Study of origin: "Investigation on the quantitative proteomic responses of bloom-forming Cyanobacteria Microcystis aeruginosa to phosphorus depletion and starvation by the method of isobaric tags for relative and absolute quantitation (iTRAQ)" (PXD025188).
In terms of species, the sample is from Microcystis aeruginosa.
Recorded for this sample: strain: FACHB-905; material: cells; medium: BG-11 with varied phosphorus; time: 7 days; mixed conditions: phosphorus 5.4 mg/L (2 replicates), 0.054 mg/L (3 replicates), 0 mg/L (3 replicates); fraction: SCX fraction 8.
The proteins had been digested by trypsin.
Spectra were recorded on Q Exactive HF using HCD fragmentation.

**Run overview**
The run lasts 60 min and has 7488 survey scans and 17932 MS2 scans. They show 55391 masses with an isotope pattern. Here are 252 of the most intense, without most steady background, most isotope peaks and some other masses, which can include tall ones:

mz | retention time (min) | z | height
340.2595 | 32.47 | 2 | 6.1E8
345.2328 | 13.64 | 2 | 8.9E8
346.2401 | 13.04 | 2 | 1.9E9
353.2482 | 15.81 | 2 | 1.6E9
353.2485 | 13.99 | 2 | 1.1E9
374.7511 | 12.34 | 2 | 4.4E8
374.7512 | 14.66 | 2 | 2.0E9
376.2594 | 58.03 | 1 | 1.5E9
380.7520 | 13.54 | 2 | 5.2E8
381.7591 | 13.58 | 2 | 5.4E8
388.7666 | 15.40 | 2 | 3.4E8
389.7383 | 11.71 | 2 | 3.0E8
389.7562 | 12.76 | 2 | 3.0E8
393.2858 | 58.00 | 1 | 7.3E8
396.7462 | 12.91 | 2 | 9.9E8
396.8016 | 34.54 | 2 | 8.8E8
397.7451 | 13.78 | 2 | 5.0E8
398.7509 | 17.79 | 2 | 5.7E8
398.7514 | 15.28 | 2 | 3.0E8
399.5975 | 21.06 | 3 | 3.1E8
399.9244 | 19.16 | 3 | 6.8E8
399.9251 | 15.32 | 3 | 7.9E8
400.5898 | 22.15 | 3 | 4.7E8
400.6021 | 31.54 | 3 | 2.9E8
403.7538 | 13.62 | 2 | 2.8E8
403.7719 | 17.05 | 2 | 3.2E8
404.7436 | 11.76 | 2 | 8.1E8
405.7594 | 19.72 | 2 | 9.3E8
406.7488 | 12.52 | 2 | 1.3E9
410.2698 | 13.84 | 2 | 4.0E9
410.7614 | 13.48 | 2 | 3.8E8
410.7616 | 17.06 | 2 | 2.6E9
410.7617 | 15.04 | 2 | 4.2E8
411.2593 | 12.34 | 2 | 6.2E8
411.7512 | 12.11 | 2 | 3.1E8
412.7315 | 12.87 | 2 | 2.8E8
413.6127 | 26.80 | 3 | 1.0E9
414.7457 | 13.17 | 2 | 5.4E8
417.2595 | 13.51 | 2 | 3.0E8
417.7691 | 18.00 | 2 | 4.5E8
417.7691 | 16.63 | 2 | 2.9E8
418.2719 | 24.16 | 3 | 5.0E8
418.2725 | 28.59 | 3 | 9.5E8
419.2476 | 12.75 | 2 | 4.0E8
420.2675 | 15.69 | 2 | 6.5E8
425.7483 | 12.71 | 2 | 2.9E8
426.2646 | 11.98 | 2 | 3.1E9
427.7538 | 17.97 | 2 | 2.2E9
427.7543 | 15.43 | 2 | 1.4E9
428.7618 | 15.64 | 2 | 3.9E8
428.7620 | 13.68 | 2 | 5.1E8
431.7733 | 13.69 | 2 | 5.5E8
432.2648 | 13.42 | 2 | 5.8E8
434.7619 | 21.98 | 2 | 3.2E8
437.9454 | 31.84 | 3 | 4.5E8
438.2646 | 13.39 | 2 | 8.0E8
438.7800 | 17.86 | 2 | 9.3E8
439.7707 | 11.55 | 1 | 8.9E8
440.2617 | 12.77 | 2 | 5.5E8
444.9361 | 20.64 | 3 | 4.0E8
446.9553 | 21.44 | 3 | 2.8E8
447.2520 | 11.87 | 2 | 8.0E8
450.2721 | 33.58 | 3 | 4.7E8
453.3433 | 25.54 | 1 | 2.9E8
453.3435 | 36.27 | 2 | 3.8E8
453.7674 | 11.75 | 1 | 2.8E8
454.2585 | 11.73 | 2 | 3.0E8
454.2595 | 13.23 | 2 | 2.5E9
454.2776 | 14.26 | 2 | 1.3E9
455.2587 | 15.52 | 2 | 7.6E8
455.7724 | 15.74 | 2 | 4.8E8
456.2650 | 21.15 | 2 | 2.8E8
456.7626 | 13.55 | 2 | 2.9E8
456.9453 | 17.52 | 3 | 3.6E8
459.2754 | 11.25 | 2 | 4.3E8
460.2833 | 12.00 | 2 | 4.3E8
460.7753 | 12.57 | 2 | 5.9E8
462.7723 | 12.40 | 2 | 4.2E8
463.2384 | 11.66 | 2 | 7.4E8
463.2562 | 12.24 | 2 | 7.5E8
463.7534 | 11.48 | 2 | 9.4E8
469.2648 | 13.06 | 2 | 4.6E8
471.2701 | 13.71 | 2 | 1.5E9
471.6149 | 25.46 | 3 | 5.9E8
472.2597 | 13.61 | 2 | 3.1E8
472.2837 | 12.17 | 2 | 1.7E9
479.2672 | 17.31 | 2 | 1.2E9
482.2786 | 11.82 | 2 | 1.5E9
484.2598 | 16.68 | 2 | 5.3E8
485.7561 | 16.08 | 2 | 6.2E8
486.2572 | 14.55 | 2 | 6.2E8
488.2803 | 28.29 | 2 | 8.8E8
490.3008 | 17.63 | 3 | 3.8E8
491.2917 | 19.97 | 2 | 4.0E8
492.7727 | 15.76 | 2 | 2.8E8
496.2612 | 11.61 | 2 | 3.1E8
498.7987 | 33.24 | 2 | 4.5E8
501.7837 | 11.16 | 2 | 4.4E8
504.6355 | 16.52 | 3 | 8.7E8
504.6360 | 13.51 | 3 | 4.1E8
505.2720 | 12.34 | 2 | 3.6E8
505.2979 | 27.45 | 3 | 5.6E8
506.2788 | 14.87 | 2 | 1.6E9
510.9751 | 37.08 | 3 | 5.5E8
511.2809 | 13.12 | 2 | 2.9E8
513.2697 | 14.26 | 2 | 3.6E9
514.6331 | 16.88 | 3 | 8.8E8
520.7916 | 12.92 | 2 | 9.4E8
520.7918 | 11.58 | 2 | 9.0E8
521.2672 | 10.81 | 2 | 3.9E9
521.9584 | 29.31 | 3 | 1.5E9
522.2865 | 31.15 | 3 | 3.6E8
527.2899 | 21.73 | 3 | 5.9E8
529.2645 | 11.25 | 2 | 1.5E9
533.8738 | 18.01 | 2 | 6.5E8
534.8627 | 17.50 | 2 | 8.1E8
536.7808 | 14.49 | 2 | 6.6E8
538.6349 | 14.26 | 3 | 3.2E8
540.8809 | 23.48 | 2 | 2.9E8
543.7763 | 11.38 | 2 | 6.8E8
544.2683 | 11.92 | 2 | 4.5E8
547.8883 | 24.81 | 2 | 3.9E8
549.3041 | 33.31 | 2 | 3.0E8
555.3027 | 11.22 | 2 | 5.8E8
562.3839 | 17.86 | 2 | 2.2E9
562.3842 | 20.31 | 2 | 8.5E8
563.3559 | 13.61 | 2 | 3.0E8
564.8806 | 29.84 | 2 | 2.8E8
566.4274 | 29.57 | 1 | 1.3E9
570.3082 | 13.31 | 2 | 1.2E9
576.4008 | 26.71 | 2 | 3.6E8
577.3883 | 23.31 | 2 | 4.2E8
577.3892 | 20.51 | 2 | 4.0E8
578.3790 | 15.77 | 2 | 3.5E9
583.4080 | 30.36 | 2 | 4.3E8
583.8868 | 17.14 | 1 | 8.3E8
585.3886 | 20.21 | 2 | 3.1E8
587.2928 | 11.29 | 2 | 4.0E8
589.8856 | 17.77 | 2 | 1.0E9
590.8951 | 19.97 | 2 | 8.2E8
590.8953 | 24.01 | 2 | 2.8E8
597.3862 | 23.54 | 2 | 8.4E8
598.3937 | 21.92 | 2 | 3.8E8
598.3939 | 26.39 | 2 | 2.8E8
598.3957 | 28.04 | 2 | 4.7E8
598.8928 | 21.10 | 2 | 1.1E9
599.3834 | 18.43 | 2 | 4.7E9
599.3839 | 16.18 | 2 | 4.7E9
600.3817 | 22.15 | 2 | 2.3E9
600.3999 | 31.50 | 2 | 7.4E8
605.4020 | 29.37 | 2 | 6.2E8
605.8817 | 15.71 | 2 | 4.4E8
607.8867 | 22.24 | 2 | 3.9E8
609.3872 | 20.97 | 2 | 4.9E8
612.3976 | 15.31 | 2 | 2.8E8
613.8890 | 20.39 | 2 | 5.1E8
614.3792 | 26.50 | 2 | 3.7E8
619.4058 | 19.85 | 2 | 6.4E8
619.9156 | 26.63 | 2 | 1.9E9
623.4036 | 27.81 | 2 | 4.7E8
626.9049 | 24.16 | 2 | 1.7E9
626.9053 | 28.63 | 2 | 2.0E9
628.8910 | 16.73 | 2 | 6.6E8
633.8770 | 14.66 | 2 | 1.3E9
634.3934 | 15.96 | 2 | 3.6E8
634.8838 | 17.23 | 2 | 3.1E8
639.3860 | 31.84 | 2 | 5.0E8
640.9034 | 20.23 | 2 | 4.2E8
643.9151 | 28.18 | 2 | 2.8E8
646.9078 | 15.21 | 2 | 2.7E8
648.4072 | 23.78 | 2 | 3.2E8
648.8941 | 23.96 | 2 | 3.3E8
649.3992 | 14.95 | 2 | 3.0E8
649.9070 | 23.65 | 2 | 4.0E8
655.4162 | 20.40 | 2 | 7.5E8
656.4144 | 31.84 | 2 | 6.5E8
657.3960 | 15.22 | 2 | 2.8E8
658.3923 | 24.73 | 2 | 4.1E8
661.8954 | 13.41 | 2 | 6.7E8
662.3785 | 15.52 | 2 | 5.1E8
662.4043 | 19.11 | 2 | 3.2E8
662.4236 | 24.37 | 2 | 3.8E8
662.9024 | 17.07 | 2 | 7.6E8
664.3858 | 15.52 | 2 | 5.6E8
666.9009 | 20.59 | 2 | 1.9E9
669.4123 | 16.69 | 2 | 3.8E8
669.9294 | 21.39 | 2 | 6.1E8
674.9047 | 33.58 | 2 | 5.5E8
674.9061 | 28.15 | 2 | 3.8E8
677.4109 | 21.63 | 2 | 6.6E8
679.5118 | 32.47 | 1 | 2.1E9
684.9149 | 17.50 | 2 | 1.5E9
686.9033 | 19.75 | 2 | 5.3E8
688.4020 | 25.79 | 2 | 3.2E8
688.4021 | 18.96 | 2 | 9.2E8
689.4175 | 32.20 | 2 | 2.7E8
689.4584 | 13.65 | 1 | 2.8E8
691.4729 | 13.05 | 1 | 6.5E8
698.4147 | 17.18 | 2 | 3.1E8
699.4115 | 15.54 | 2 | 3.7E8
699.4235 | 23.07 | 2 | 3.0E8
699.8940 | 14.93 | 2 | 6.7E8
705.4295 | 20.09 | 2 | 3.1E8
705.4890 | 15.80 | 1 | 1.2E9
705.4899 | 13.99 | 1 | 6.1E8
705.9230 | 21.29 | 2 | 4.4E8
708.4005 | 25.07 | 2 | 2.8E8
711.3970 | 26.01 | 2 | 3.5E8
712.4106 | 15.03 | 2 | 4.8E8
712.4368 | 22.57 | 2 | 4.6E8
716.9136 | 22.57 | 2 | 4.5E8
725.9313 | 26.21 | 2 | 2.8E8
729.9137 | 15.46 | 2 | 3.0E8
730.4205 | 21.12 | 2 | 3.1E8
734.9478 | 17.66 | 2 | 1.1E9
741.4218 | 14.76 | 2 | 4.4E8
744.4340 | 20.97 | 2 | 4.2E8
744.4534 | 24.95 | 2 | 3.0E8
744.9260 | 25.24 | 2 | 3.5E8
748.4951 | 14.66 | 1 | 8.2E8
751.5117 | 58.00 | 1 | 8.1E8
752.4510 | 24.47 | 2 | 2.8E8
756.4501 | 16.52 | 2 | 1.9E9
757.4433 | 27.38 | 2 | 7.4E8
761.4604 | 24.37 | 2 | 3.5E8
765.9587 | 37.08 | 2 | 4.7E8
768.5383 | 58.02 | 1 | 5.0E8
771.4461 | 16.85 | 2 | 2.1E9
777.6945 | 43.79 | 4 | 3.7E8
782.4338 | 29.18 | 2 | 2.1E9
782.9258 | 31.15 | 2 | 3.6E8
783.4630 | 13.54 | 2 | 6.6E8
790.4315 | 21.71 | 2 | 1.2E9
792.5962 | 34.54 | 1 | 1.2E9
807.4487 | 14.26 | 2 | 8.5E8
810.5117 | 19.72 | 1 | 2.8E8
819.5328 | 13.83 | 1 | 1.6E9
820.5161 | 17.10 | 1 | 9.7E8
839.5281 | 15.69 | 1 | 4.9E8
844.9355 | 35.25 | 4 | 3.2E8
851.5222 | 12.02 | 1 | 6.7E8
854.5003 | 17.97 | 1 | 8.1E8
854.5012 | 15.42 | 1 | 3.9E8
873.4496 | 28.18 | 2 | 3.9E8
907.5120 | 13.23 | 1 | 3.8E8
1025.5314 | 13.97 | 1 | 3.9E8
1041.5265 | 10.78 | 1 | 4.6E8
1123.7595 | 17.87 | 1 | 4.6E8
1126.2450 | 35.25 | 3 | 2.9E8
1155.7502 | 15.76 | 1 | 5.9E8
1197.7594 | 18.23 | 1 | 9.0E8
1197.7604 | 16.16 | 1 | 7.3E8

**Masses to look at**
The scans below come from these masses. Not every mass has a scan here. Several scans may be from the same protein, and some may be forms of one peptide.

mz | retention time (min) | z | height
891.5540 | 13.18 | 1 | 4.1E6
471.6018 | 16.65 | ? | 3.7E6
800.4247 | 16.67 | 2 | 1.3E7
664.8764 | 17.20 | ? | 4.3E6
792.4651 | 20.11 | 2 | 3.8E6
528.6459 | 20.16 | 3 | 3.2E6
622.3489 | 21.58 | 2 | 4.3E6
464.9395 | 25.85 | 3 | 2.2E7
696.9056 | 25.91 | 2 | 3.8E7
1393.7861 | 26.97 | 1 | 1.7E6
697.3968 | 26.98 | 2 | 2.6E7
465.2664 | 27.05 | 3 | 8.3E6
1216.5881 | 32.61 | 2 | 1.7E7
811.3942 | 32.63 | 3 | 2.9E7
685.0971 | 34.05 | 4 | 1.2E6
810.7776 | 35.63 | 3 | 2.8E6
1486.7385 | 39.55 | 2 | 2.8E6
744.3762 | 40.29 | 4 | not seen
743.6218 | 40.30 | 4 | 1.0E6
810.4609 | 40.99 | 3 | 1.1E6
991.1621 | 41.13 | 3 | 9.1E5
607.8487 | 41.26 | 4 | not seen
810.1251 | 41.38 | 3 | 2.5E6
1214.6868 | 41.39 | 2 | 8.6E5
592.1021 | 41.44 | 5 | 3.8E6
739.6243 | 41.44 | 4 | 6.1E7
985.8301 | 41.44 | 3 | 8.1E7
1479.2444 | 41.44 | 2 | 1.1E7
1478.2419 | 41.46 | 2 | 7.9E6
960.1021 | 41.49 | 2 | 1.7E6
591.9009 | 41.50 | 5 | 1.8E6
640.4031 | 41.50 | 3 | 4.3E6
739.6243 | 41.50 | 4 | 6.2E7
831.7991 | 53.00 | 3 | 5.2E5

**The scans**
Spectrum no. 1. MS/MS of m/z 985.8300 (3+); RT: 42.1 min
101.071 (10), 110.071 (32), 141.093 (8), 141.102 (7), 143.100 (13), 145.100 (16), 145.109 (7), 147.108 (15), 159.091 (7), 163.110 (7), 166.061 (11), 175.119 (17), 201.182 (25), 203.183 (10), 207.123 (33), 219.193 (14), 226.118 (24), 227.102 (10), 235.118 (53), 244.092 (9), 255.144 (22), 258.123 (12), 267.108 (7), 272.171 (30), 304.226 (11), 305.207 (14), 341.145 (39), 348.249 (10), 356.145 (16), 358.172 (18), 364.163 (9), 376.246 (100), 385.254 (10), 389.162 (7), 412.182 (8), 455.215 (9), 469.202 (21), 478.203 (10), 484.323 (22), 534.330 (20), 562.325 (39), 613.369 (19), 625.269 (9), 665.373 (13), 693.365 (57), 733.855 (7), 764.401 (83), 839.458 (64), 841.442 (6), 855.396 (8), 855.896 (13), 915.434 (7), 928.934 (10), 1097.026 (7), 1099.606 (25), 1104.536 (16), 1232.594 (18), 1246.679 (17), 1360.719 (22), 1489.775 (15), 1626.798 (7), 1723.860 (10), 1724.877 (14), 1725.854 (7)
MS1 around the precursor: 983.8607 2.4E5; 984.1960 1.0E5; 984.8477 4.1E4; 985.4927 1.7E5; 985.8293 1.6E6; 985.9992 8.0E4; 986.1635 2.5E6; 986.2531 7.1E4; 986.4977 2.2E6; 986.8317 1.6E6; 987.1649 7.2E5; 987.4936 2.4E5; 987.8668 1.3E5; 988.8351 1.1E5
Sequence: [+304.2054]-AWMAPQDQPHENFIFPEEVLPR [very strong, 99%]
From: Photosystem II D2 protein (psbD1, B0JR69)
Ions assigned:
175.119	y1
272.171	y2
385.254	y3
484.323	y4
613.369	y5
839.458	y7
1099.606	y9
1246.679	y10
1360.719	y11
1489.775	y12
1626.798	y13
1723.860	y14
376.246	b1
562.325	b2
693.365	b3
764.401	b4
1104.536	b7
1232.594	b8
733.855	b10^2
855.396	b12^2
928.934	b13^2
255.144	y2-NH3
348.249	a1
534.330	a2
665.373	a3
207.123	internal PH-CO
226.118	internal PQ
227.102	internal PE
235.118	internal PH
244.092	internal QD
267.108	internal HE
341.145	internal PQD
356.145	internal PEE
389.162	internal WMA
412.182	internal APQD
469.202	internal PQDQ
478.203	internal DQPH
625.269	internal PHENF
101.071	Imm-Q
110.071	Imm-H
159.091	Imm-W
855.896	b12^2+i
1724.877	y14+i

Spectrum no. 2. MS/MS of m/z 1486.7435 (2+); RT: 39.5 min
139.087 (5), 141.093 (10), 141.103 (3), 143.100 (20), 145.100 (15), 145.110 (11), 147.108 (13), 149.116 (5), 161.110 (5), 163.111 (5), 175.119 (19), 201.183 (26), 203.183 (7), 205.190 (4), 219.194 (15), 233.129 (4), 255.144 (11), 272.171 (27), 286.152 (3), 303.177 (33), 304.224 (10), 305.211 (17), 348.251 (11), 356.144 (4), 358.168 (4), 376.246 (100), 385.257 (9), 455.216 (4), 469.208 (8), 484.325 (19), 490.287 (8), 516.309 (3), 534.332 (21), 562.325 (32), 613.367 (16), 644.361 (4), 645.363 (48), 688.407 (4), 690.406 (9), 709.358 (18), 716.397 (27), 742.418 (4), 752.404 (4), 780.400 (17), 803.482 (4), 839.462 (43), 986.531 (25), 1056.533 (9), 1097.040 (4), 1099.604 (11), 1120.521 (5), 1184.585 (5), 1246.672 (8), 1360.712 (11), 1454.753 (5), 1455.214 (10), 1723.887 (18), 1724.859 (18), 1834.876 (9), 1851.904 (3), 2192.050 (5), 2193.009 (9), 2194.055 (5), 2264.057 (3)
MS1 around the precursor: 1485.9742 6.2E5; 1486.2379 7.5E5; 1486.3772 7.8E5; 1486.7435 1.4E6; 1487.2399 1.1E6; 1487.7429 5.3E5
Sequence: [+304.2054]-AWM[+15.9949]APQDQPHENFIFPEEVLPR picked at isotope +1 [very strong, 98%]
From: Photosystem II D2 protein (psbD1, B0JR69)
Ions assigned:
175.119	y1
272.171	y2
385.257	y3
484.325	y4
613.367	y5
742.418	y6
839.462	y7
986.531	y8
1099.604	y9
1246.672	y10
1360.712	y11
1723.887	y14
1851.904	y15
2192.050	y18
376.246	b1
562.325	b2
709.358	b3
780.400	b4
1120.521	b7
255.144	y2-NH3
1834.876	y15-NH3
645.363	b3-CH4SO
716.397	b4-CH4SO
1056.533	b7-CH4SO
348.251	a1
534.332	a2
752.404	a4
356.144	internal PEE
455.216	internal PEEV
305.211	intact tag

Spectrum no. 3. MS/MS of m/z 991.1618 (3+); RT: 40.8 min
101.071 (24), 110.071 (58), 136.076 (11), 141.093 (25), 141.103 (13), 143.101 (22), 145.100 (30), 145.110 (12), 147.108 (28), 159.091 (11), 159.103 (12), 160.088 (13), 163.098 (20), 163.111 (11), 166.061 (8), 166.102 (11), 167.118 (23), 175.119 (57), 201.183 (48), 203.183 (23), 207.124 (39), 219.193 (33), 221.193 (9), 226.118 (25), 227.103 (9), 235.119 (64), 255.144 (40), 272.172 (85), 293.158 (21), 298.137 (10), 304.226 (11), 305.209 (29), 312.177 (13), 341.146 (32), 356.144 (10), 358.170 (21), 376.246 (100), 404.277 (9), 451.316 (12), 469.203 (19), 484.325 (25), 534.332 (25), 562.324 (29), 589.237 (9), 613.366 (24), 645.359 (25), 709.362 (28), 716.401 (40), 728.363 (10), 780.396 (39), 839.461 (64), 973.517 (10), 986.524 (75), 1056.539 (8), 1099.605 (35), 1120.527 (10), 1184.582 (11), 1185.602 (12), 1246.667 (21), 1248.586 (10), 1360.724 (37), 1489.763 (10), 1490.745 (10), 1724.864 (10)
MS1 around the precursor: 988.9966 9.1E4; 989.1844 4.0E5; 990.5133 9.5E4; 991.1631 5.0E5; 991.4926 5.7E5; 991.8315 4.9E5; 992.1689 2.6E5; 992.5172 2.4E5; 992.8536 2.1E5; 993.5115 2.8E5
Relative to scan 1, this peptide measures about 16.00 Da heavier. Shared peaks include that scan's y2, y4, y5, y7, y9, y10, y11 and y12. Moved by the same mass: that scan's b3 to 709.362, b4 to 780.396, b7 to 1120.527, b8 to 1248.586.
Sequence: [+304.2054]-AWM[+15.9949]APQDQPHENFIFPEEVLPR [very strong, 99%]
From: Photosystem II D2 protein (psbD1, B0JR69)
Ions assigned:
175.119	y1
272.172	y2
484.325	y4
613.366	y5
839.461	y7
986.524	y8
1099.605	y9
1246.667	y10
1360.724	y11
1489.763	y12
376.246	b1
562.324	b2
709.362	b3
780.396	b4
1120.527	b7
1248.586	b8
255.144	y2-NH3
645.359	b3-CH4SO
716.401	b4-CH4SO
1056.539	b7-CH4SO
534.332	a2
207.124	internal PH-CO
226.118	internal PQ
227.103	internal PE
235.119	internal PH
341.146	internal PQD
356.144	internal PEE
469.203	internal PQDQ
101.071	Imm-Q
110.071	Imm-H
159.091	Imm-W
305.209	intact tag

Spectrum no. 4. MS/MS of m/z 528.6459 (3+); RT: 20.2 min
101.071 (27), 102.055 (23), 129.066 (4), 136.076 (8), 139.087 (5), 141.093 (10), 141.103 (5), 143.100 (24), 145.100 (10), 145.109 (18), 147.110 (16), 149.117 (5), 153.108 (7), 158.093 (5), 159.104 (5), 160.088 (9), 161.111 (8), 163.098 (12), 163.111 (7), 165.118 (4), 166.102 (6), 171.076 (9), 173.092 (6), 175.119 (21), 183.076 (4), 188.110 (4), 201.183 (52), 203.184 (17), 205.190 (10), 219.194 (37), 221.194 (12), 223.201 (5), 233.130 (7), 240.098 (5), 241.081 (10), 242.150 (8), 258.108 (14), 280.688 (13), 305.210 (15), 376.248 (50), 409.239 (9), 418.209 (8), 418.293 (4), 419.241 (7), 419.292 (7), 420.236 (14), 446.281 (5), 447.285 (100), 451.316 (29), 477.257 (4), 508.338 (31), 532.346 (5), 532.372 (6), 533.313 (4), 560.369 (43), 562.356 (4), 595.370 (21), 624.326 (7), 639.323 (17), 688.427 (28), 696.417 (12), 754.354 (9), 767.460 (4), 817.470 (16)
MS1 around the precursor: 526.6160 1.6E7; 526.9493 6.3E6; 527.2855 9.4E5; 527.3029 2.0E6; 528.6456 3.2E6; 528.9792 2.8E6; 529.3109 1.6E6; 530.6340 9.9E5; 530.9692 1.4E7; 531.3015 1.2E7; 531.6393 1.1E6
Sequence: [+304.2054]-AALQEATSGK[+304.2054] [very strong, 99%]
From: Photosystem I reaction center subunit III (psaF, B0JUV3)
Ions assigned:
451.316	y1
508.338	y2
595.370	y3
696.417	y4
767.460	y5
376.248	b1
447.285	b2
560.369	b3
688.427	b4
817.470	b5
419.292	a2
532.372	a3
101.071	Imm-Q
102.055	Imm-E
305.210	intact tag

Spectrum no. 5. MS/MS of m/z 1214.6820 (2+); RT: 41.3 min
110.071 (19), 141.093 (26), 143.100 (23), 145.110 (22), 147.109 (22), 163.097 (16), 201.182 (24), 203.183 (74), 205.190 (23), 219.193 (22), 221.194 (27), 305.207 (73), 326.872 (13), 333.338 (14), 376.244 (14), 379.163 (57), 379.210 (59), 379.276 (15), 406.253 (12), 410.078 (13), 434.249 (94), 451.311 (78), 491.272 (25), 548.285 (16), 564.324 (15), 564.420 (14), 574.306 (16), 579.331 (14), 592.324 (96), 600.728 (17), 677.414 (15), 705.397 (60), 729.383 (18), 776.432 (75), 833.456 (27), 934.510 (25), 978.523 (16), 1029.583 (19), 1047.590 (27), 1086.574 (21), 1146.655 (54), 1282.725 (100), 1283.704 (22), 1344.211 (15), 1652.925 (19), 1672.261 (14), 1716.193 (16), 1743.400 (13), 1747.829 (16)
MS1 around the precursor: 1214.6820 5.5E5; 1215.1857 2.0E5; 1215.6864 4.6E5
Sequence: [+304.2054]-EGTIAGTIVPVLC[+57.0215]GSAFK[+304.2054] [very strong, 98%]
From: Elongation factor G (fus, B0JSE1)
Ions assigned:
451.311	y1
1086.574	y7
1282.725	y9
1652.925	y13
434.249	b1
491.272	b2
592.324	b3
705.397	b4
776.432	b5
833.456	b6
934.510	b7
1047.590	b8
1146.655	b9
574.306	b3-H2O
1029.583	b8-H2O
406.253	a1
564.324	a3
305.207	intact tag

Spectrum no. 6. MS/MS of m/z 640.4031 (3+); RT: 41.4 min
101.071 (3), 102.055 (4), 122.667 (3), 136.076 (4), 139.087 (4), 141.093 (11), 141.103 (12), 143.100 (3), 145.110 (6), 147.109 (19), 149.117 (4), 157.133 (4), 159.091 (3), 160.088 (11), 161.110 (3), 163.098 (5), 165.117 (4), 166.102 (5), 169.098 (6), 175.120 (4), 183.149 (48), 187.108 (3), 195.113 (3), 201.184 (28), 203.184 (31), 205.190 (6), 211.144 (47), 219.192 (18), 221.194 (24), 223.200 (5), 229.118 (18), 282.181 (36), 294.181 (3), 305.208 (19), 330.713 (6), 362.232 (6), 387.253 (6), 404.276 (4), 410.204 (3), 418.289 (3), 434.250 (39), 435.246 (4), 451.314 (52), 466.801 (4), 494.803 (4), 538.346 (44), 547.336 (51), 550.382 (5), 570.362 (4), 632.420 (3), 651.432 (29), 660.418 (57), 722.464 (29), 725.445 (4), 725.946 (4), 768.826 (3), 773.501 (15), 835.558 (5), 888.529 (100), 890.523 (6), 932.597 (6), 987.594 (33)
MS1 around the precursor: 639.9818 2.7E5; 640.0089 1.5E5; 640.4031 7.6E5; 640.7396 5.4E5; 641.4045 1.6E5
Sequence: [+304.2054]-EIIIDVPLALSK[+304.2054] [very strong, 99%]
From: Photosystem I reaction center subunit III (psaF, B0JUV3)
Ions assigned:
451.314	y1
538.346	y2
651.432	y3
722.464	y4
835.558	y5
932.597	y6
466.801	y6^2
434.250	b1
547.336	b2
660.418	b3
773.501	b4
888.529	b5
987.594	b6
632.420	a3
183.149	internal PL-CO
211.144	internal PL
229.118	internal ID
282.181	internal PLA
102.055	Imm-E
305.208	intact tag

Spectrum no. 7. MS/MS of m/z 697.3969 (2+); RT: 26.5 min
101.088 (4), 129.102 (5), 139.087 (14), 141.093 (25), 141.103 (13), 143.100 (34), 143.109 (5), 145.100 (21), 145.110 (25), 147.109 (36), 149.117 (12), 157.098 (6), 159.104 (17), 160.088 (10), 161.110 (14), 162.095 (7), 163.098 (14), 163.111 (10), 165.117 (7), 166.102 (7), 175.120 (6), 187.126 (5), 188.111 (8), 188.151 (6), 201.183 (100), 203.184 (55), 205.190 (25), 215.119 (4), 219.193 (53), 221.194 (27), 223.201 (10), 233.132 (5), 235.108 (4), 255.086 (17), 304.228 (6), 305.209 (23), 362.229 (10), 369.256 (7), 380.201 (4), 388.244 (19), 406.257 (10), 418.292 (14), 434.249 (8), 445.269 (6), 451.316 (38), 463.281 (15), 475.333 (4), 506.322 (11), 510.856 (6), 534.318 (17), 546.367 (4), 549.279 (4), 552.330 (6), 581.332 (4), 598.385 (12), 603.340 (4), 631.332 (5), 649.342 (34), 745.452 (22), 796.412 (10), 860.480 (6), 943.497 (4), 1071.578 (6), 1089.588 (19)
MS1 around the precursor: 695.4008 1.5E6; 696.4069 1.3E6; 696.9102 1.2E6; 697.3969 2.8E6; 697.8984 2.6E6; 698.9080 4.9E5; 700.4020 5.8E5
Sequence: [+304.2054]-TGAN[+0.9840]FFK[+304.2054] [very strong, 99%]
From: Elongation factor G (fus, B0JSE1)
Ions assigned:
451.316	y1
598.385	y2
745.452	y3
860.480	y4
406.257	b1
463.281	b2
534.318	b3
649.342	b4
796.412	b5
445.269	b2-H2O
631.332	b4-H2O
506.322	a3
305.209	intact tag

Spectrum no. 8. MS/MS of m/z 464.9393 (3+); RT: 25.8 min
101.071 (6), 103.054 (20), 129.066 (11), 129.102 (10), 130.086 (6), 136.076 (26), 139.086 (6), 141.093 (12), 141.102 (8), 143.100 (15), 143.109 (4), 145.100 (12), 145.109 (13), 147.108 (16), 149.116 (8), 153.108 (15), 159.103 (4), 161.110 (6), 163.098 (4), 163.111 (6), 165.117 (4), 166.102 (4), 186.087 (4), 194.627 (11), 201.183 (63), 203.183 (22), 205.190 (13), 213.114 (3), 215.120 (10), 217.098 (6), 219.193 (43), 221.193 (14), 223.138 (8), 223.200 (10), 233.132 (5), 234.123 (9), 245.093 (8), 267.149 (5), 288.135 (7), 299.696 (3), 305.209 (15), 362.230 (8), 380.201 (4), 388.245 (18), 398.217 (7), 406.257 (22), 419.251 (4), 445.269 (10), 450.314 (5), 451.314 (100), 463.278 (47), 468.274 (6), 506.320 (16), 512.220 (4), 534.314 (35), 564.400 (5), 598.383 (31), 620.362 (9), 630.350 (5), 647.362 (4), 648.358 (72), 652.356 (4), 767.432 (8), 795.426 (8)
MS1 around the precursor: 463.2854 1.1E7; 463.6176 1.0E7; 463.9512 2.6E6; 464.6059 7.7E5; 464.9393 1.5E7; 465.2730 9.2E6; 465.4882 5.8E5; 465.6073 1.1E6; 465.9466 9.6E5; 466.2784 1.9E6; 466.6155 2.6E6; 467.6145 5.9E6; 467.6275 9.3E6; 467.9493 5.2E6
Relative to scan 7, this peptide measures about 0.98 Da lighter. Shared peaks include scan 7's b1, b2, b3, y1 and y2. Shifted by that mass: scan 7's b4 to 648.358, b5 to 795.426.
Sequence: [+304.2054]-TGANFFK[+304.2054] [very strong, 98%]
From: Elongation factor G (fus, B0JSE1)
Ions assigned:
451.314	y1
598.383	y2
299.696	y2^2
406.257	b1
463.278	b2
534.314	b3
648.358	b4
795.426	b5
445.269	b2-H2O
630.350	b4-H2O
506.320	a3
620.362	a4
767.432	a5
305.209	intact tag

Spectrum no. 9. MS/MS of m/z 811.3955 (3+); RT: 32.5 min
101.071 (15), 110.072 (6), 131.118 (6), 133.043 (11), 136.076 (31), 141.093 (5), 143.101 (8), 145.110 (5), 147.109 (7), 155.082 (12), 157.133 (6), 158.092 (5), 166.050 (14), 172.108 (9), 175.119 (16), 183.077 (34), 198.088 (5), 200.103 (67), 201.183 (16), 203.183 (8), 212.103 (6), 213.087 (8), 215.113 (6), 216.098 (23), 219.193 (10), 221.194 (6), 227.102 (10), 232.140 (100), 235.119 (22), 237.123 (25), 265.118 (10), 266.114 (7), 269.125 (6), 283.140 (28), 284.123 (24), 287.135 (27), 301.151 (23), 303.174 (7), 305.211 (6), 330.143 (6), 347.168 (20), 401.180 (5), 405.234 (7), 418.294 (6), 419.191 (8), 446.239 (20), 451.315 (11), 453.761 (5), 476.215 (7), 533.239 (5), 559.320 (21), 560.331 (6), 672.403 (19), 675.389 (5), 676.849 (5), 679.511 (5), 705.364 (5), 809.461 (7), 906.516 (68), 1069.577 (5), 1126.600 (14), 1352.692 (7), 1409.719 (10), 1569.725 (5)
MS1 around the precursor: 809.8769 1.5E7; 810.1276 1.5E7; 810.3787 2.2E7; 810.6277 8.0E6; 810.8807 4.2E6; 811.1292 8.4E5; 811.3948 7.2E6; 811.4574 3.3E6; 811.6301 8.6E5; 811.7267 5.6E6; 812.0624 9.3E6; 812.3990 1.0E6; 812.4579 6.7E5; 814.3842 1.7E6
Sequence: AQTYSQALC[+57.0215]GPEGYPHLIVDGR [very strong, 99%]
From: Photosystem I reaction center subunit III (psaF, B0JUV3)
Ions assigned:
175.119	y1
232.140	y2
347.168	y3
446.239	y4
559.320	y5
672.403	y6
809.461	y7
405.234	y7^2
906.516	y8
453.761	y8^2
1069.577	y9
1126.600	y10
1352.692	y12
676.849	y12^2
1409.719	y13
705.364	y13^2
200.103	b2
301.151	b3
158.092	y1-NH3
215.113	y2-NH3
330.143	y3-NH3
183.077	b2-NH3
283.140	b3-H2O
284.123	b3-NH3
533.239	b5-H2O
172.108	a2
155.082	internal GP
198.088	internal SQ-H2O
216.098	internal SQ
227.102	internal PE
235.119	internal PH
237.123	internal TY-CO
265.118	internal TY
269.125	internal SQA-H2O
287.135	internal SQA
101.071	Imm-Q
110.072	Imm-H
133.043	Imm-C(cam)
136.076	Imm-Y

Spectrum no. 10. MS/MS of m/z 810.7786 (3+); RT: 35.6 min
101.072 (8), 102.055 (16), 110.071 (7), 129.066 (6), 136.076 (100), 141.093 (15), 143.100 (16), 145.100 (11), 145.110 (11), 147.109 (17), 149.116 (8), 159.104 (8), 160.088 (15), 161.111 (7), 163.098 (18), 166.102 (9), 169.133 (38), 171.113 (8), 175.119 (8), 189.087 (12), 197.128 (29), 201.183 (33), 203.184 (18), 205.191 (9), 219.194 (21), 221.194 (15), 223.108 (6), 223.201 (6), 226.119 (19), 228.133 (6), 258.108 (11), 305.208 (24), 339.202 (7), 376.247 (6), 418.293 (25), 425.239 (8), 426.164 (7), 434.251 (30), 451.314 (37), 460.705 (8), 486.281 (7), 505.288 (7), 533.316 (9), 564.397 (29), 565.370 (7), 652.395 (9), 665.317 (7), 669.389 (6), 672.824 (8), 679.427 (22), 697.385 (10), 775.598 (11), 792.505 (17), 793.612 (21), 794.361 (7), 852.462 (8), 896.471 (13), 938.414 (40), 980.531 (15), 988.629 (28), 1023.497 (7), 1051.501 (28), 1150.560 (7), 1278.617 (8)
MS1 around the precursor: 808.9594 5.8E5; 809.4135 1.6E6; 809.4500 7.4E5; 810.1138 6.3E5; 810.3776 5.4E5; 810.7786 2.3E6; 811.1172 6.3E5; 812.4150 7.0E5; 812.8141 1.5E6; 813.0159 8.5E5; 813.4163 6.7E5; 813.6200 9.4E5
Sequence: [+304.2054]-EAC[+57.0215]ESGIVAGYPVIDLK[+304.2054] picked at isotope +1 [very strong, 99%]
From: Elongation factor G (fus, B0JSE1)
Ions assigned:
451.314	y1
564.397	y2
679.427	y3
792.505	y4
988.629	y6
434.251	b1
505.288	b2
665.317	b3
794.361	b4
938.414	b6
1051.501	b7
1150.560	b8
1278.617	b10
1023.497	a7
228.133	internal VAG
425.239	internal PVID
102.055	Imm-E
136.076	Imm-Y
305.208	intact tag

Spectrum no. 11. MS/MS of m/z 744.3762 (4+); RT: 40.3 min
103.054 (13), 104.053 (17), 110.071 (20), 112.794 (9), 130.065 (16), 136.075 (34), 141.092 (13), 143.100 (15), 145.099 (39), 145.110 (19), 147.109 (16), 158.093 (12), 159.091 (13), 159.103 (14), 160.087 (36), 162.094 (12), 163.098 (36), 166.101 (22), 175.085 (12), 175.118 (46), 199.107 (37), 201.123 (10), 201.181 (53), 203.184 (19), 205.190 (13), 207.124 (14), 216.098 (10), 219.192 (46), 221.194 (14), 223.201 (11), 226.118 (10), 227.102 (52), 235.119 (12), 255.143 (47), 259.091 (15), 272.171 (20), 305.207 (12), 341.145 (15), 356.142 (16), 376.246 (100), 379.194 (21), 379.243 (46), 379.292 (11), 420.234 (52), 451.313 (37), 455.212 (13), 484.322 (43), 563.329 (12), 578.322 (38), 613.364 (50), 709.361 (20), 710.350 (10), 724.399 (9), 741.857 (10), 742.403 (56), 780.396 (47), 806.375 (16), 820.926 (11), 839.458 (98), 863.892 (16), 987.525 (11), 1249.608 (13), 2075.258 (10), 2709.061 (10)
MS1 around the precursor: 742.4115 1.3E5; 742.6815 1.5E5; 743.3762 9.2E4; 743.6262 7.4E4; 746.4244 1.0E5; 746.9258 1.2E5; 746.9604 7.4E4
Sequence: [+304.2054]-AW[+15.9949]MAPQDQPHENFIFPEEVLPR picked at isotope +3 [moderate, 65%] / [+304.2054]-AWM[+15.9949]APQDQPHENFIFPEEVLPR picked at isotope +3 [very weak, 25%] / [+304.2054]-AWM[+15.9949]APQDQPHEN[+0.9840]FIFPEEVLPR picked at isotope +2 [very weak, 10%]
From: Photosystem II D2 protein (psbD1, B0JR69)
Ions assigned (top candidate):
175.118	y1
272.171	y2
484.322	y4
613.364	y5
742.403	y6
839.458	y7
420.234	y7^2
376.246	b1
578.322	b2
709.361	b3
780.396	b4
741.857	b10^2
806.375	b11^2
158.093	y1-NH3
255.143	y2-NH3
724.399	y6-H2O
199.107	internal PE-CO
207.124	internal PH-CO
226.118	internal PQ
227.102	internal PE
235.119	internal PH
259.091	internal EE
341.145	internal PQD
356.142	internal PEE
455.212	internal PEEV
104.053	Imm-M
110.071	Imm-H
159.091	Imm-W

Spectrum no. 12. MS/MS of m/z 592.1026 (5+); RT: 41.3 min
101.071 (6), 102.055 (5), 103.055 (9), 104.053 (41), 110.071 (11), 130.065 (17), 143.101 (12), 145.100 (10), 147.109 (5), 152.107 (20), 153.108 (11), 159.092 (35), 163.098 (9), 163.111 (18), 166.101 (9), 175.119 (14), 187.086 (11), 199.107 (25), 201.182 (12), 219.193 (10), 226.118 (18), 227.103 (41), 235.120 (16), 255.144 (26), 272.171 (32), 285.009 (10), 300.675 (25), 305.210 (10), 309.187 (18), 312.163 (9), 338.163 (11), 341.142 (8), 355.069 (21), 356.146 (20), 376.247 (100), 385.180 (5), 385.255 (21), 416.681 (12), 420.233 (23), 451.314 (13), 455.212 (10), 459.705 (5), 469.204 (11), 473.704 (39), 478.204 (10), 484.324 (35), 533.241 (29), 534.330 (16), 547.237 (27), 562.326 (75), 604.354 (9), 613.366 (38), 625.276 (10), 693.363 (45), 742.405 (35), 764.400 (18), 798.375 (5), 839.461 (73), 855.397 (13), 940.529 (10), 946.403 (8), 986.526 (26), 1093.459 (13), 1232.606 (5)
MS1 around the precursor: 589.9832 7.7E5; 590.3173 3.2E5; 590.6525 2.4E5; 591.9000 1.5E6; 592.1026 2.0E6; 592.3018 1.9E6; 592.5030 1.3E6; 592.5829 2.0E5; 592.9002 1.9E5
Sequence: [+304.2054]-AWMAPQDQPHENFIFPEEVLPR picked at isotope +1 [very strong, 98%]
From: Photosystem II D2 protein (psbD1, B0JR69)
Ions assigned:
175.119	y1
272.171	y2
385.255	y3
484.324	y4
613.366	y5
742.405	y6
839.461	y7
420.233	y7^2
986.526	y8
376.247	b1
562.326	b2
693.363	b3
764.400	b4
1232.606	b8
798.375	b11^2
855.397	b12^2
255.144	y2-NH3
534.330	a2
199.107	internal PE-CO
226.118	internal PQ
227.103	internal PE
235.120	internal PH
341.142	internal PQD
356.146	internal PEE
455.212	internal PEEV
469.204	internal PQDQ
478.204	internal DQPH
101.071	Imm-Q
102.055	Imm-E
104.053	Imm-M
110.071	Imm-H
159.092	Imm-W
305.210	intact tag

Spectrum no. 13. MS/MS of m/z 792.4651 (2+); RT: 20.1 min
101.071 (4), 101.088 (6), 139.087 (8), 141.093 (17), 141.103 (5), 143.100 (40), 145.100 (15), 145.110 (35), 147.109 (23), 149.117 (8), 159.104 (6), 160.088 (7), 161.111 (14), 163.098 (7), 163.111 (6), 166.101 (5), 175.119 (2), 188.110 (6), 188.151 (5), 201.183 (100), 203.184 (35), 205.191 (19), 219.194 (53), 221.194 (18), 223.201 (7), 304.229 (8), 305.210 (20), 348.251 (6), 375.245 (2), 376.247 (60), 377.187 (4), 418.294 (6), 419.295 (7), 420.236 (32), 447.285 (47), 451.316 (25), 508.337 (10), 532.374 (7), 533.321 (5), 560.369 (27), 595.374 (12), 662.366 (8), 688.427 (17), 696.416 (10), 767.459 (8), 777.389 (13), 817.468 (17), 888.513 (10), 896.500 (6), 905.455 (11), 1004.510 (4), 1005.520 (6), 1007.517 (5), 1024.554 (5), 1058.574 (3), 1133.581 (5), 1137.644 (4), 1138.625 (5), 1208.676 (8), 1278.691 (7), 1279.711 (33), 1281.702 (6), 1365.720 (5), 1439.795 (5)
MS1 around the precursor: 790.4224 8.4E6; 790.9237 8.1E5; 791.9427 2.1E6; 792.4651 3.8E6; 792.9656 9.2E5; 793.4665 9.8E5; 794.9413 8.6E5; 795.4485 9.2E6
Same neutral mass as scan 4, at another charge and at about the same time. Shared peaks include that scan's b3, b4, b5, y1, y2, y3, y4 and y5.
Sequence: [+304.2054]-AALQEATSGK[+304.2054] [very strong, 99%]
From: Photosystem I reaction center subunit III (psaF, B0JUV3)
Ions assigned:
451.316	y1
508.337	y2
595.374	y3
696.416	y4
767.459	y5
896.500	y6
1024.554	y7
1137.644	y8
1208.676	y9
376.247	b1
447.285	b2
560.369	b3
688.427	b4
817.468	b5
888.513	b6
1058.574	b8-H2O
348.251	a1
419.295	a2
532.374	a3
101.071	Imm-Q
305.210	intact tag

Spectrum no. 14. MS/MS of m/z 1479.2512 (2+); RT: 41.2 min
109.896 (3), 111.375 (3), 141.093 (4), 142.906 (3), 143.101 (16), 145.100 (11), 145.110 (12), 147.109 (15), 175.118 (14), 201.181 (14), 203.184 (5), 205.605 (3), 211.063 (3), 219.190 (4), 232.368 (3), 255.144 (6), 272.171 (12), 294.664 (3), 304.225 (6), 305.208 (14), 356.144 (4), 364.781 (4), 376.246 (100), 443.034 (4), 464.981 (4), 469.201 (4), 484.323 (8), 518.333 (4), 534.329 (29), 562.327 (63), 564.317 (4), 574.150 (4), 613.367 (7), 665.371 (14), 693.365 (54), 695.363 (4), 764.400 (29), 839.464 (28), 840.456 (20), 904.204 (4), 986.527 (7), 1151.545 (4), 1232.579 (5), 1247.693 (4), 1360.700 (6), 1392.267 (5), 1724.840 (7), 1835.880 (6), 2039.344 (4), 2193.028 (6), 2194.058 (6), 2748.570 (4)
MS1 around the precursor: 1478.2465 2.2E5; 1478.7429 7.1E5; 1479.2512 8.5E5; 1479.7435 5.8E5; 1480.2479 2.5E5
Sequence: [+304.2054]-AWMAPQDQPHEN[+0.9840]FIFPEEVLPR picked at isotope +1 [weak, 45%] / [+304.2054]-AWMAPQDQPHENFIFPEEVLPR picked at isotope +2 [weak, 45%]
The extra dalton could be deamidation or an isotope peak.
From: Photosystem II D2 protein (psbD1, B0JR69)
Ions assigned (top candidate):
175.118	y1
272.171	y2
484.323	y4
613.367	y5
839.464	y7
986.527	y8
1724.840	y14
2193.028	y18
376.246	b1
562.327	b2
693.365	b3
764.400	b4
255.144	y2-NH3
1835.880	y15-NH3
534.329	a2
665.371	a3
356.144	internal PEE
469.201	internal PQDQ

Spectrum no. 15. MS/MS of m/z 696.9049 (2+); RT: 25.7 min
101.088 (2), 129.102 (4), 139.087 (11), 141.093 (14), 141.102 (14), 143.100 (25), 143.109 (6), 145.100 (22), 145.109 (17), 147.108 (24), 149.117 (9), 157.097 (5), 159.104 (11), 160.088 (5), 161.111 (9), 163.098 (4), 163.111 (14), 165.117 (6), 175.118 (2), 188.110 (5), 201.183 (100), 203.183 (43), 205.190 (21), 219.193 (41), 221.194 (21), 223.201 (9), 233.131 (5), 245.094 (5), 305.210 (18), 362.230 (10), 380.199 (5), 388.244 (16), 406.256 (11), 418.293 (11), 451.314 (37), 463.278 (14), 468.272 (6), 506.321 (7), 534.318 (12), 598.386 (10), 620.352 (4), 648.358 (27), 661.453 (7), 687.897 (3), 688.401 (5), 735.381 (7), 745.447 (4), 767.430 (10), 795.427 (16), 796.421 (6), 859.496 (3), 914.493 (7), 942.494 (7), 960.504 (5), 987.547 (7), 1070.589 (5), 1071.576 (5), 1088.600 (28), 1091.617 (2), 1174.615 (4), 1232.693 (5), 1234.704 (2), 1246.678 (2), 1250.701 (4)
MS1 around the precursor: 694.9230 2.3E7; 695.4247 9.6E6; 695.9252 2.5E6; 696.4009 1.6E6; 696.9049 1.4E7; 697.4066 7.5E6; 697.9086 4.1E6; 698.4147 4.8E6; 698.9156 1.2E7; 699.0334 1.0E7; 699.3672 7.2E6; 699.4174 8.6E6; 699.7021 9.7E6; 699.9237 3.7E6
Same neutral mass as scan 8, in a different charge state and at about the same time. The peaks in common include that scan's b1, b2, b3, b4, b5, y1 and y2.
Sequence: [+304.2054]-TGANFFK[+304.2054] [very strong, 99%]
From: Elongation factor G (fus, B0JSE1)
Ions assigned:
451.314	y1
598.386	y2
745.447	y3
859.496	y4
987.547	y6
406.256	b1
463.278	b2
534.318	b3
648.358	b4
795.427	b5
942.494	b6
506.321	a3
767.430	a5
914.493	a6
687.897	parent-H2O^2
688.401	parent-NH3^2
305.210	intact tag

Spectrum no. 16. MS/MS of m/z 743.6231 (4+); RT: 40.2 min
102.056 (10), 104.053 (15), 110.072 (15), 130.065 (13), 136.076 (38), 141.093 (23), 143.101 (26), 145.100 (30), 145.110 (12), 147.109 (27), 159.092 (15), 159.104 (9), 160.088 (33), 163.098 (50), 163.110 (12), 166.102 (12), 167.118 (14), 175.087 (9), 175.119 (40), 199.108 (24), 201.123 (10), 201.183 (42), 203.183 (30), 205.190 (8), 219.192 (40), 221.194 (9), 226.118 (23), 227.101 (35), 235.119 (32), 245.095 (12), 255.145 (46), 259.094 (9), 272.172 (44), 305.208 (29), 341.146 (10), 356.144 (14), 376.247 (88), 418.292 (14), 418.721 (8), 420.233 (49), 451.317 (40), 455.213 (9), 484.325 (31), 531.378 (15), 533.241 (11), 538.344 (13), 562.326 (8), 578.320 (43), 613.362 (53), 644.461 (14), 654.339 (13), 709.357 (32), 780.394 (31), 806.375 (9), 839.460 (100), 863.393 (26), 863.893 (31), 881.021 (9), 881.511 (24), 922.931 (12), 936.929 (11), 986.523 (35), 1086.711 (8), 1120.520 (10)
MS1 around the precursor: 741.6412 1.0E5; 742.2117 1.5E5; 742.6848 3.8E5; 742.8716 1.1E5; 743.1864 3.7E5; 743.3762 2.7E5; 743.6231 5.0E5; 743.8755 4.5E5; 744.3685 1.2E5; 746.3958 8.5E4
Same neutral mass as scan 3, in a different charge state. The peaks in common include scan 3's b4, b7, y1, y2, y4, y5, y7 and y8.
Sequence: [+304.2054]-AWM[+15.9949]APQDQPHENFIFPEEVLPR [strong, 90%] / [+304.2054]-AW[+15.9949]MAPQDQPHENFIFPEEVLPR [very weak, 10%]
The site of the modification is ambiguous.
From: Photosystem II D2 protein (psbD1, B0JR69)
Ions assigned (top candidate):
175.119	y1
272.172	y2
484.325	y4
613.362	y5
839.460	y7
420.233	y7^2
986.523	y8
376.247	b1
562.326	b2
709.357	b3
780.394	b4
1120.520	b7
806.375	b11^2
863.393	b12^2
936.929	b13^2
255.145	y2-NH3
199.108	internal PE-CO
226.118	internal PQ
227.101	internal PE
235.119	internal PH
341.146	internal PQD
356.144	internal PEE
455.213	internal PEEV
102.056	Imm-E
104.053	Imm-M
110.072	Imm-H
159.092	Imm-W
305.208	intact tag
863.893	b12^2+i

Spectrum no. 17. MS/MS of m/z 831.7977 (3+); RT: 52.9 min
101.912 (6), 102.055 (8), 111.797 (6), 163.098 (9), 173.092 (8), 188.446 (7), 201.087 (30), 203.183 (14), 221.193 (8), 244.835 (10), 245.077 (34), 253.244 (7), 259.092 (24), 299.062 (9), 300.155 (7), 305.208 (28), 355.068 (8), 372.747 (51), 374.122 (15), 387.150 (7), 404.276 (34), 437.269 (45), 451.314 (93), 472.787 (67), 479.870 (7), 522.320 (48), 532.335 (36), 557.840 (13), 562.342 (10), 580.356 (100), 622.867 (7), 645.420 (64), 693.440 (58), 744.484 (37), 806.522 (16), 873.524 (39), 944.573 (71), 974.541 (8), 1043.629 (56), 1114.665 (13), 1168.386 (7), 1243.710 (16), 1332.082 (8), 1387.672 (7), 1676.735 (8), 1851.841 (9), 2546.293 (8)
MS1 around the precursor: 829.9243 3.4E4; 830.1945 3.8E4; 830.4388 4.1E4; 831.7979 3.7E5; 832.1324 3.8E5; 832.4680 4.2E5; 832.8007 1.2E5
Sequence: [+304.2054]-VQLVEAVAEADEELLEK[+304.2054] [very strong, 99%]
From: Elongation factor G (fus, B0JSE1)
Ions assigned:
451.314	y1
580.356	y2
693.440	y3
806.522	y4
404.276	b1
532.335	b2
645.420	b3
744.484	b4
873.524	b5
944.573	b6
1043.629	b7
1114.665	b8
1243.710	b9
562.342	y2-H2O
173.092	internal EA-CO
201.087	internal EA
259.092	internal EE
300.155	internal VEA
387.150	internal AEAD
102.055	Imm-E
305.208	intact tag

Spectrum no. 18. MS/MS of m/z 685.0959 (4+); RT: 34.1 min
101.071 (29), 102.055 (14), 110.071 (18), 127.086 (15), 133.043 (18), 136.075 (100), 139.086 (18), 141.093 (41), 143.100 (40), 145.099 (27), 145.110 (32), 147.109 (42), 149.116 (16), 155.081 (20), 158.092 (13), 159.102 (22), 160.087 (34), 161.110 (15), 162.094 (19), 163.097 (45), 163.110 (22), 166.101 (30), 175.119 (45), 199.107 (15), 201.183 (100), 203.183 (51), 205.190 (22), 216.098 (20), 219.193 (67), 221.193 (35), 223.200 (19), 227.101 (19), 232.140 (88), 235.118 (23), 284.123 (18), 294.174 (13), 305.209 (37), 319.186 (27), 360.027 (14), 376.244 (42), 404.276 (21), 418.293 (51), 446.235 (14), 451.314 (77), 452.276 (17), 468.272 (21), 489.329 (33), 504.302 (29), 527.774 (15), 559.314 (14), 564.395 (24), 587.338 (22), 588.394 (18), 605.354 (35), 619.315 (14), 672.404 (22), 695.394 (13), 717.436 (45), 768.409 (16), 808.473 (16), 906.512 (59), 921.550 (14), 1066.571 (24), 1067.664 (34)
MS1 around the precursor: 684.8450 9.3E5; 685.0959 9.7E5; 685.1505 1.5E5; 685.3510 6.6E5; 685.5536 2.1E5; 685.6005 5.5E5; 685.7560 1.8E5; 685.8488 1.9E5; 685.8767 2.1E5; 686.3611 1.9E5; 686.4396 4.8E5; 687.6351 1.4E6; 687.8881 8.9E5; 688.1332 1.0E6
Sequence: [+304.2054]-AQTYSQALC[+57.0215]GPEGYPHLIVDGR picked at isotope +1 [strong, 90%]
From: Photosystem I reaction center subunit III (psaF, B0JUV3)
Ions assigned:
175.119	y1
232.140	y2
446.235	y4
559.314	y5
672.404	y6
906.512	y8
376.244	b1
504.302	b2
605.354	b3
768.409	b4
158.092	y1-NH3
619.315	y11-H2O^2
587.338	b3-H2O
284.123	internal GPE
101.071	Imm-Q
102.055	Imm-E
110.071	Imm-H
133.043	Imm-C(cam)
136.075	Imm-Y
305.209	intact tag

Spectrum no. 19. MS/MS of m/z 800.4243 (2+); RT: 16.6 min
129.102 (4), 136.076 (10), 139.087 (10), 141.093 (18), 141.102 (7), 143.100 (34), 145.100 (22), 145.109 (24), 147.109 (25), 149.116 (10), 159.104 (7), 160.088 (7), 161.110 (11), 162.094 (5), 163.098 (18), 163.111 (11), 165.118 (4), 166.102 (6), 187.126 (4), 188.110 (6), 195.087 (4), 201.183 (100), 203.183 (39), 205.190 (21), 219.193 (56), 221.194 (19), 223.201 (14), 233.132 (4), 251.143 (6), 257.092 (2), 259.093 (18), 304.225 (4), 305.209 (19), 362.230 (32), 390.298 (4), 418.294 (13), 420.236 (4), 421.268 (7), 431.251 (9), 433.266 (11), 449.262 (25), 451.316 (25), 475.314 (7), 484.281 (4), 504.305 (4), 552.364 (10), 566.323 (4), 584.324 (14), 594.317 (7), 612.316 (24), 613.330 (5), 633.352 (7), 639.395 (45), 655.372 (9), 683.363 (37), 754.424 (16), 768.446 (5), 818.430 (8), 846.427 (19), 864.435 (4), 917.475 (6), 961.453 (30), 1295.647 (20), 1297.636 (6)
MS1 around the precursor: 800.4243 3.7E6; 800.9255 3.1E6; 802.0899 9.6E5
Sequence: [+304.2054]-GSYAYN[+0.9840]STK[+304.2054] [very strong, 99%]
From: Elongation factor G (fus, B0JSE1)
Ions assigned:
451.316	y1
552.364	y2
639.395	y3
754.424	y4
917.475	y5
362.230	b1
449.262	b2
683.363	b4
846.427	b5
961.453	b6
431.251	b2-H2O
594.317	b3-H2O
421.268	a2
584.324	a3
655.372	a4
818.430	a5
136.076	Imm-Y
305.209	intact tag

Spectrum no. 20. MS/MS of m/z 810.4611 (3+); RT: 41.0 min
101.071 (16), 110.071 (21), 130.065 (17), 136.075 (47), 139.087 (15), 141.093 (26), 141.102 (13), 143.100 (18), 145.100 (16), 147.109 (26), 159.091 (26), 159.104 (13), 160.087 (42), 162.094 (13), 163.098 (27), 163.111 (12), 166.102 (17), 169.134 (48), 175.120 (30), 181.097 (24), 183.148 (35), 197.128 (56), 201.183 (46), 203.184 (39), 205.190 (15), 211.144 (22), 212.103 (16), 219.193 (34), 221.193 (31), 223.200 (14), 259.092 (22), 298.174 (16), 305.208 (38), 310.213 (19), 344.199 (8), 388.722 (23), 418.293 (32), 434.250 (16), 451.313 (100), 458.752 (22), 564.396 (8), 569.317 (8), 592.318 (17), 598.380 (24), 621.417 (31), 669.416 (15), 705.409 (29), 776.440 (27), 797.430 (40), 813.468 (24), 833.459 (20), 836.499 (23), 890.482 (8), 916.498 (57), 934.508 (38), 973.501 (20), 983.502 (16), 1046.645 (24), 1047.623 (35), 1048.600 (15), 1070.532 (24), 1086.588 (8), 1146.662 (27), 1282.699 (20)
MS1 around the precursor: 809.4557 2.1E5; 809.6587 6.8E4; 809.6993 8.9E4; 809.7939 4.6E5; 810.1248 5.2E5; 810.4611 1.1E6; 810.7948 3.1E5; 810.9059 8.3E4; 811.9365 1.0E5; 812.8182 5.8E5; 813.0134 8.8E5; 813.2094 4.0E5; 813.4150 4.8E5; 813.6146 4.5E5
Sequence: [+304.2054]-EGTIAGTIVPVLC[+57.0215]GSAFK[+304.2054] picked at isotope +1 [very strong, 99%]
From: Elongation factor G (fus, B0JSE1)
Ions assigned:
451.313	y1
598.380	y2
669.416	y3
813.468	y5
973.501	y6
1086.588	y7
1282.699	y9
434.250	b1
592.318	b3
705.409	b4
776.440	b5
833.459	b6
934.508	b7
1146.662	b9
916.498	b7-H2O
305.208	intact tag

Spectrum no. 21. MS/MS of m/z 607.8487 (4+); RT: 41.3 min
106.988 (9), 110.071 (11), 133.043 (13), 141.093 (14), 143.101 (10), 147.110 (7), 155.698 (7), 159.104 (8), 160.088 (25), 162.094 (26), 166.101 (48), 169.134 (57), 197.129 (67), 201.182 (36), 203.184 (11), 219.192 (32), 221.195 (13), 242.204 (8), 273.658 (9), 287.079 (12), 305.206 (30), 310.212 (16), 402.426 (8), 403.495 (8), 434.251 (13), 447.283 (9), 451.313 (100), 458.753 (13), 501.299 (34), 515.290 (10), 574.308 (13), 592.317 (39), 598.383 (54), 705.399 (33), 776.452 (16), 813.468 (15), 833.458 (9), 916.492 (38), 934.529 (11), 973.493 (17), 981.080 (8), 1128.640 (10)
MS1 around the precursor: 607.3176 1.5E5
The same neutral mass as scan 5, in a different charge state and at about the same time. Recurring here: that scan's b1, b3, b4, b6 and y1.
Sequence: [+304.2054]-EGTIAGTIVPVLC[+57.0215]GSAFK[+304.2054] [very strong, 99%]
From: Elongation factor G (fus, B0JSE1)
Ions assigned:
451.313	y1
598.383	y2
813.468	y5
973.493	y6
434.251	b1
592.317	b3
705.399	b4
833.458	b6
574.308	b3-H2O
916.492	b7-H2O
1128.640	b9-H2O
310.212	internal IVP
133.043	Imm-C(cam)

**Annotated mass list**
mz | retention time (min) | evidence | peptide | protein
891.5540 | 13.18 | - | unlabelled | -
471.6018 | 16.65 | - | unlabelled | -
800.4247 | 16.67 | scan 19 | [+304.2054]-GSYAYN[+0.9840]STK[+304.2054] | fus
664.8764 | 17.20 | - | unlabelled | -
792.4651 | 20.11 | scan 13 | [+304.2054]-AALQEATSGK[+304.2054] | psaF
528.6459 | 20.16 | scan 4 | [+304.2054]-AALQEATSGK[+304.2054] | psaF
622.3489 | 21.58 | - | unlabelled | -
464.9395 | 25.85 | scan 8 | [+304.2054]-TGANFFK[+304.2054] | fus
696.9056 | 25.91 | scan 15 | [+304.2054]-TGANFFK[+304.2054] | fus
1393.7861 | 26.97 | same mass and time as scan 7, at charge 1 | [+304.2054]-TGAN[+0.9840]FFK[+304.2054] | fus
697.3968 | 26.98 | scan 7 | [+304.2054]-TGAN[+0.9840]FFK[+304.2054] | fus
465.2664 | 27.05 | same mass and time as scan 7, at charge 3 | [+304.2054]-TGAN[+0.9840]FFK[+304.2054] | fus
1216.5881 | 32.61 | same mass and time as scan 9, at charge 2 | AQTYSQALC[+57.0215]GPEGYPHLIVDGR | psaF
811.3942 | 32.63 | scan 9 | AQTYSQALC[+57.0215]GPEGYPHLIVDGR | psaF
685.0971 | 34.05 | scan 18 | [+304.2054]-AQTYSQALC[+57.0215]GPEGYPHLIVDGR picked at isotope +1 | psaF
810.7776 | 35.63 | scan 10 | [+304.2054]-EAC[+57.0215]ESGIVAGYPVIDLK[+304.2054] picked at isotope +1 | fus
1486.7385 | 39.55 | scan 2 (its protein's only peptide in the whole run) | [+304.2054]-AWM[+15.9949]APQDQPHENFIFPEEVLPR picked at isotope +1 | psbD1 (rests on one peptide)
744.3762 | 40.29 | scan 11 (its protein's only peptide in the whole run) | [+304.2054]-AW[+15.9949]MAPQDQPHENFIFPEEVLPR picked at isotope +3 (modification uncertain) | psbD1 (rests on one peptide)
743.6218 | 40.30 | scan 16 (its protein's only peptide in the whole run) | [+304.2054]-AWM[+15.9949]APQDQPHENFIFPEEVLPR (site uncertain) | psbD1 (rests on one peptide)
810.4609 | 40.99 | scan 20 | [+304.2054]-EGTIAGTIVPVLC[+57.0215]GSAFK[+304.2054] picked at isotope +1 | fus
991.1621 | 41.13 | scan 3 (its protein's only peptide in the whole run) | [+304.2054]-AWM[+15.9949]APQDQPHENFIFPEEVLPR | psbD1 (rests on one peptide)
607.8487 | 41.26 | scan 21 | [+304.2054]-EGTIAGTIVPVLC[+57.0215]GSAFK[+304.2054] | fus
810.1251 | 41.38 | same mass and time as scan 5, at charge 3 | [+304.2054]-EGTIAGTIVPVLC[+57.0215]GSAFK[+304.2054] | fus
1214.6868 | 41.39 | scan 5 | [+304.2054]-EGTIAGTIVPVLC[+57.0215]GSAFK[+304.2054] | fus
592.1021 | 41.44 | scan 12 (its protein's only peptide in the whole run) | [+304.2054]-AWMAPQDQPHENFIFPEEVLPR picked at isotope +1 | psbD1 (rests on one peptide)
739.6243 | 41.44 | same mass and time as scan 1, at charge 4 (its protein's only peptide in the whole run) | [+304.2054]-AWMAPQDQPHENFIFPEEVLPR | psbD1 (rests on one peptide)
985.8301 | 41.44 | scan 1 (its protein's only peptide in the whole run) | [+304.2054]-AWMAPQDQPHENFIFPEEVLPR | psbD1 (rests on one peptide)
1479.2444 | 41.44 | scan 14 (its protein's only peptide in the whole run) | [+304.2054]-AWMAPQDQPHEN[+0.9840]FIFPEEVLPR picked at isotope +1 (uncertain) | psbD1 (rests on one peptide)
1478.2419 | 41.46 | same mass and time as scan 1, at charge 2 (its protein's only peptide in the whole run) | [+304.2054]-AWMAPQDQPHENFIFPEEVLPR | psbD1 (rests on one peptide)
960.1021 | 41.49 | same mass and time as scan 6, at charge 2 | [+304.2054]-EIIIDVPLALSK[+304.2054] | psaF
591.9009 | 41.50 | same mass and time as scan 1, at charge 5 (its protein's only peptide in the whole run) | [+304.2054]-AWMAPQDQPHENFIFPEEVLPR | psbD1 (rests on one peptide)
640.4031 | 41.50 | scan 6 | [+304.2054]-EIIIDVPLALSK[+304.2054] | psaF
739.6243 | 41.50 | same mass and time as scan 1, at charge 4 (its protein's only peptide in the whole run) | [+304.2054]-AWMAPQDQPHENFIFPEEVLPR | psbD1 (rests on one peptide)
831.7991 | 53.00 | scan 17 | [+304.2054]-VQLVEAVAEADEELLEK[+304.2054] | fus

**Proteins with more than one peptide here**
- Scans 4, 6, 9, 13 and 18: 3 peptides of Photosystem I reaction center subunit III (psaF, B0JUV3). These scans cover residues 58-79, 121-132 and 142-151 of its 164 residues.
- Scans 5, 7, 8, 10, 15, 17, 19, 20 and 21: 5 peptides of Elongation factor G (fus, B0JSE1). These scans cover residues 131-137, 203-219, 237-254, 326-334 and 535-551 of its 682 residues.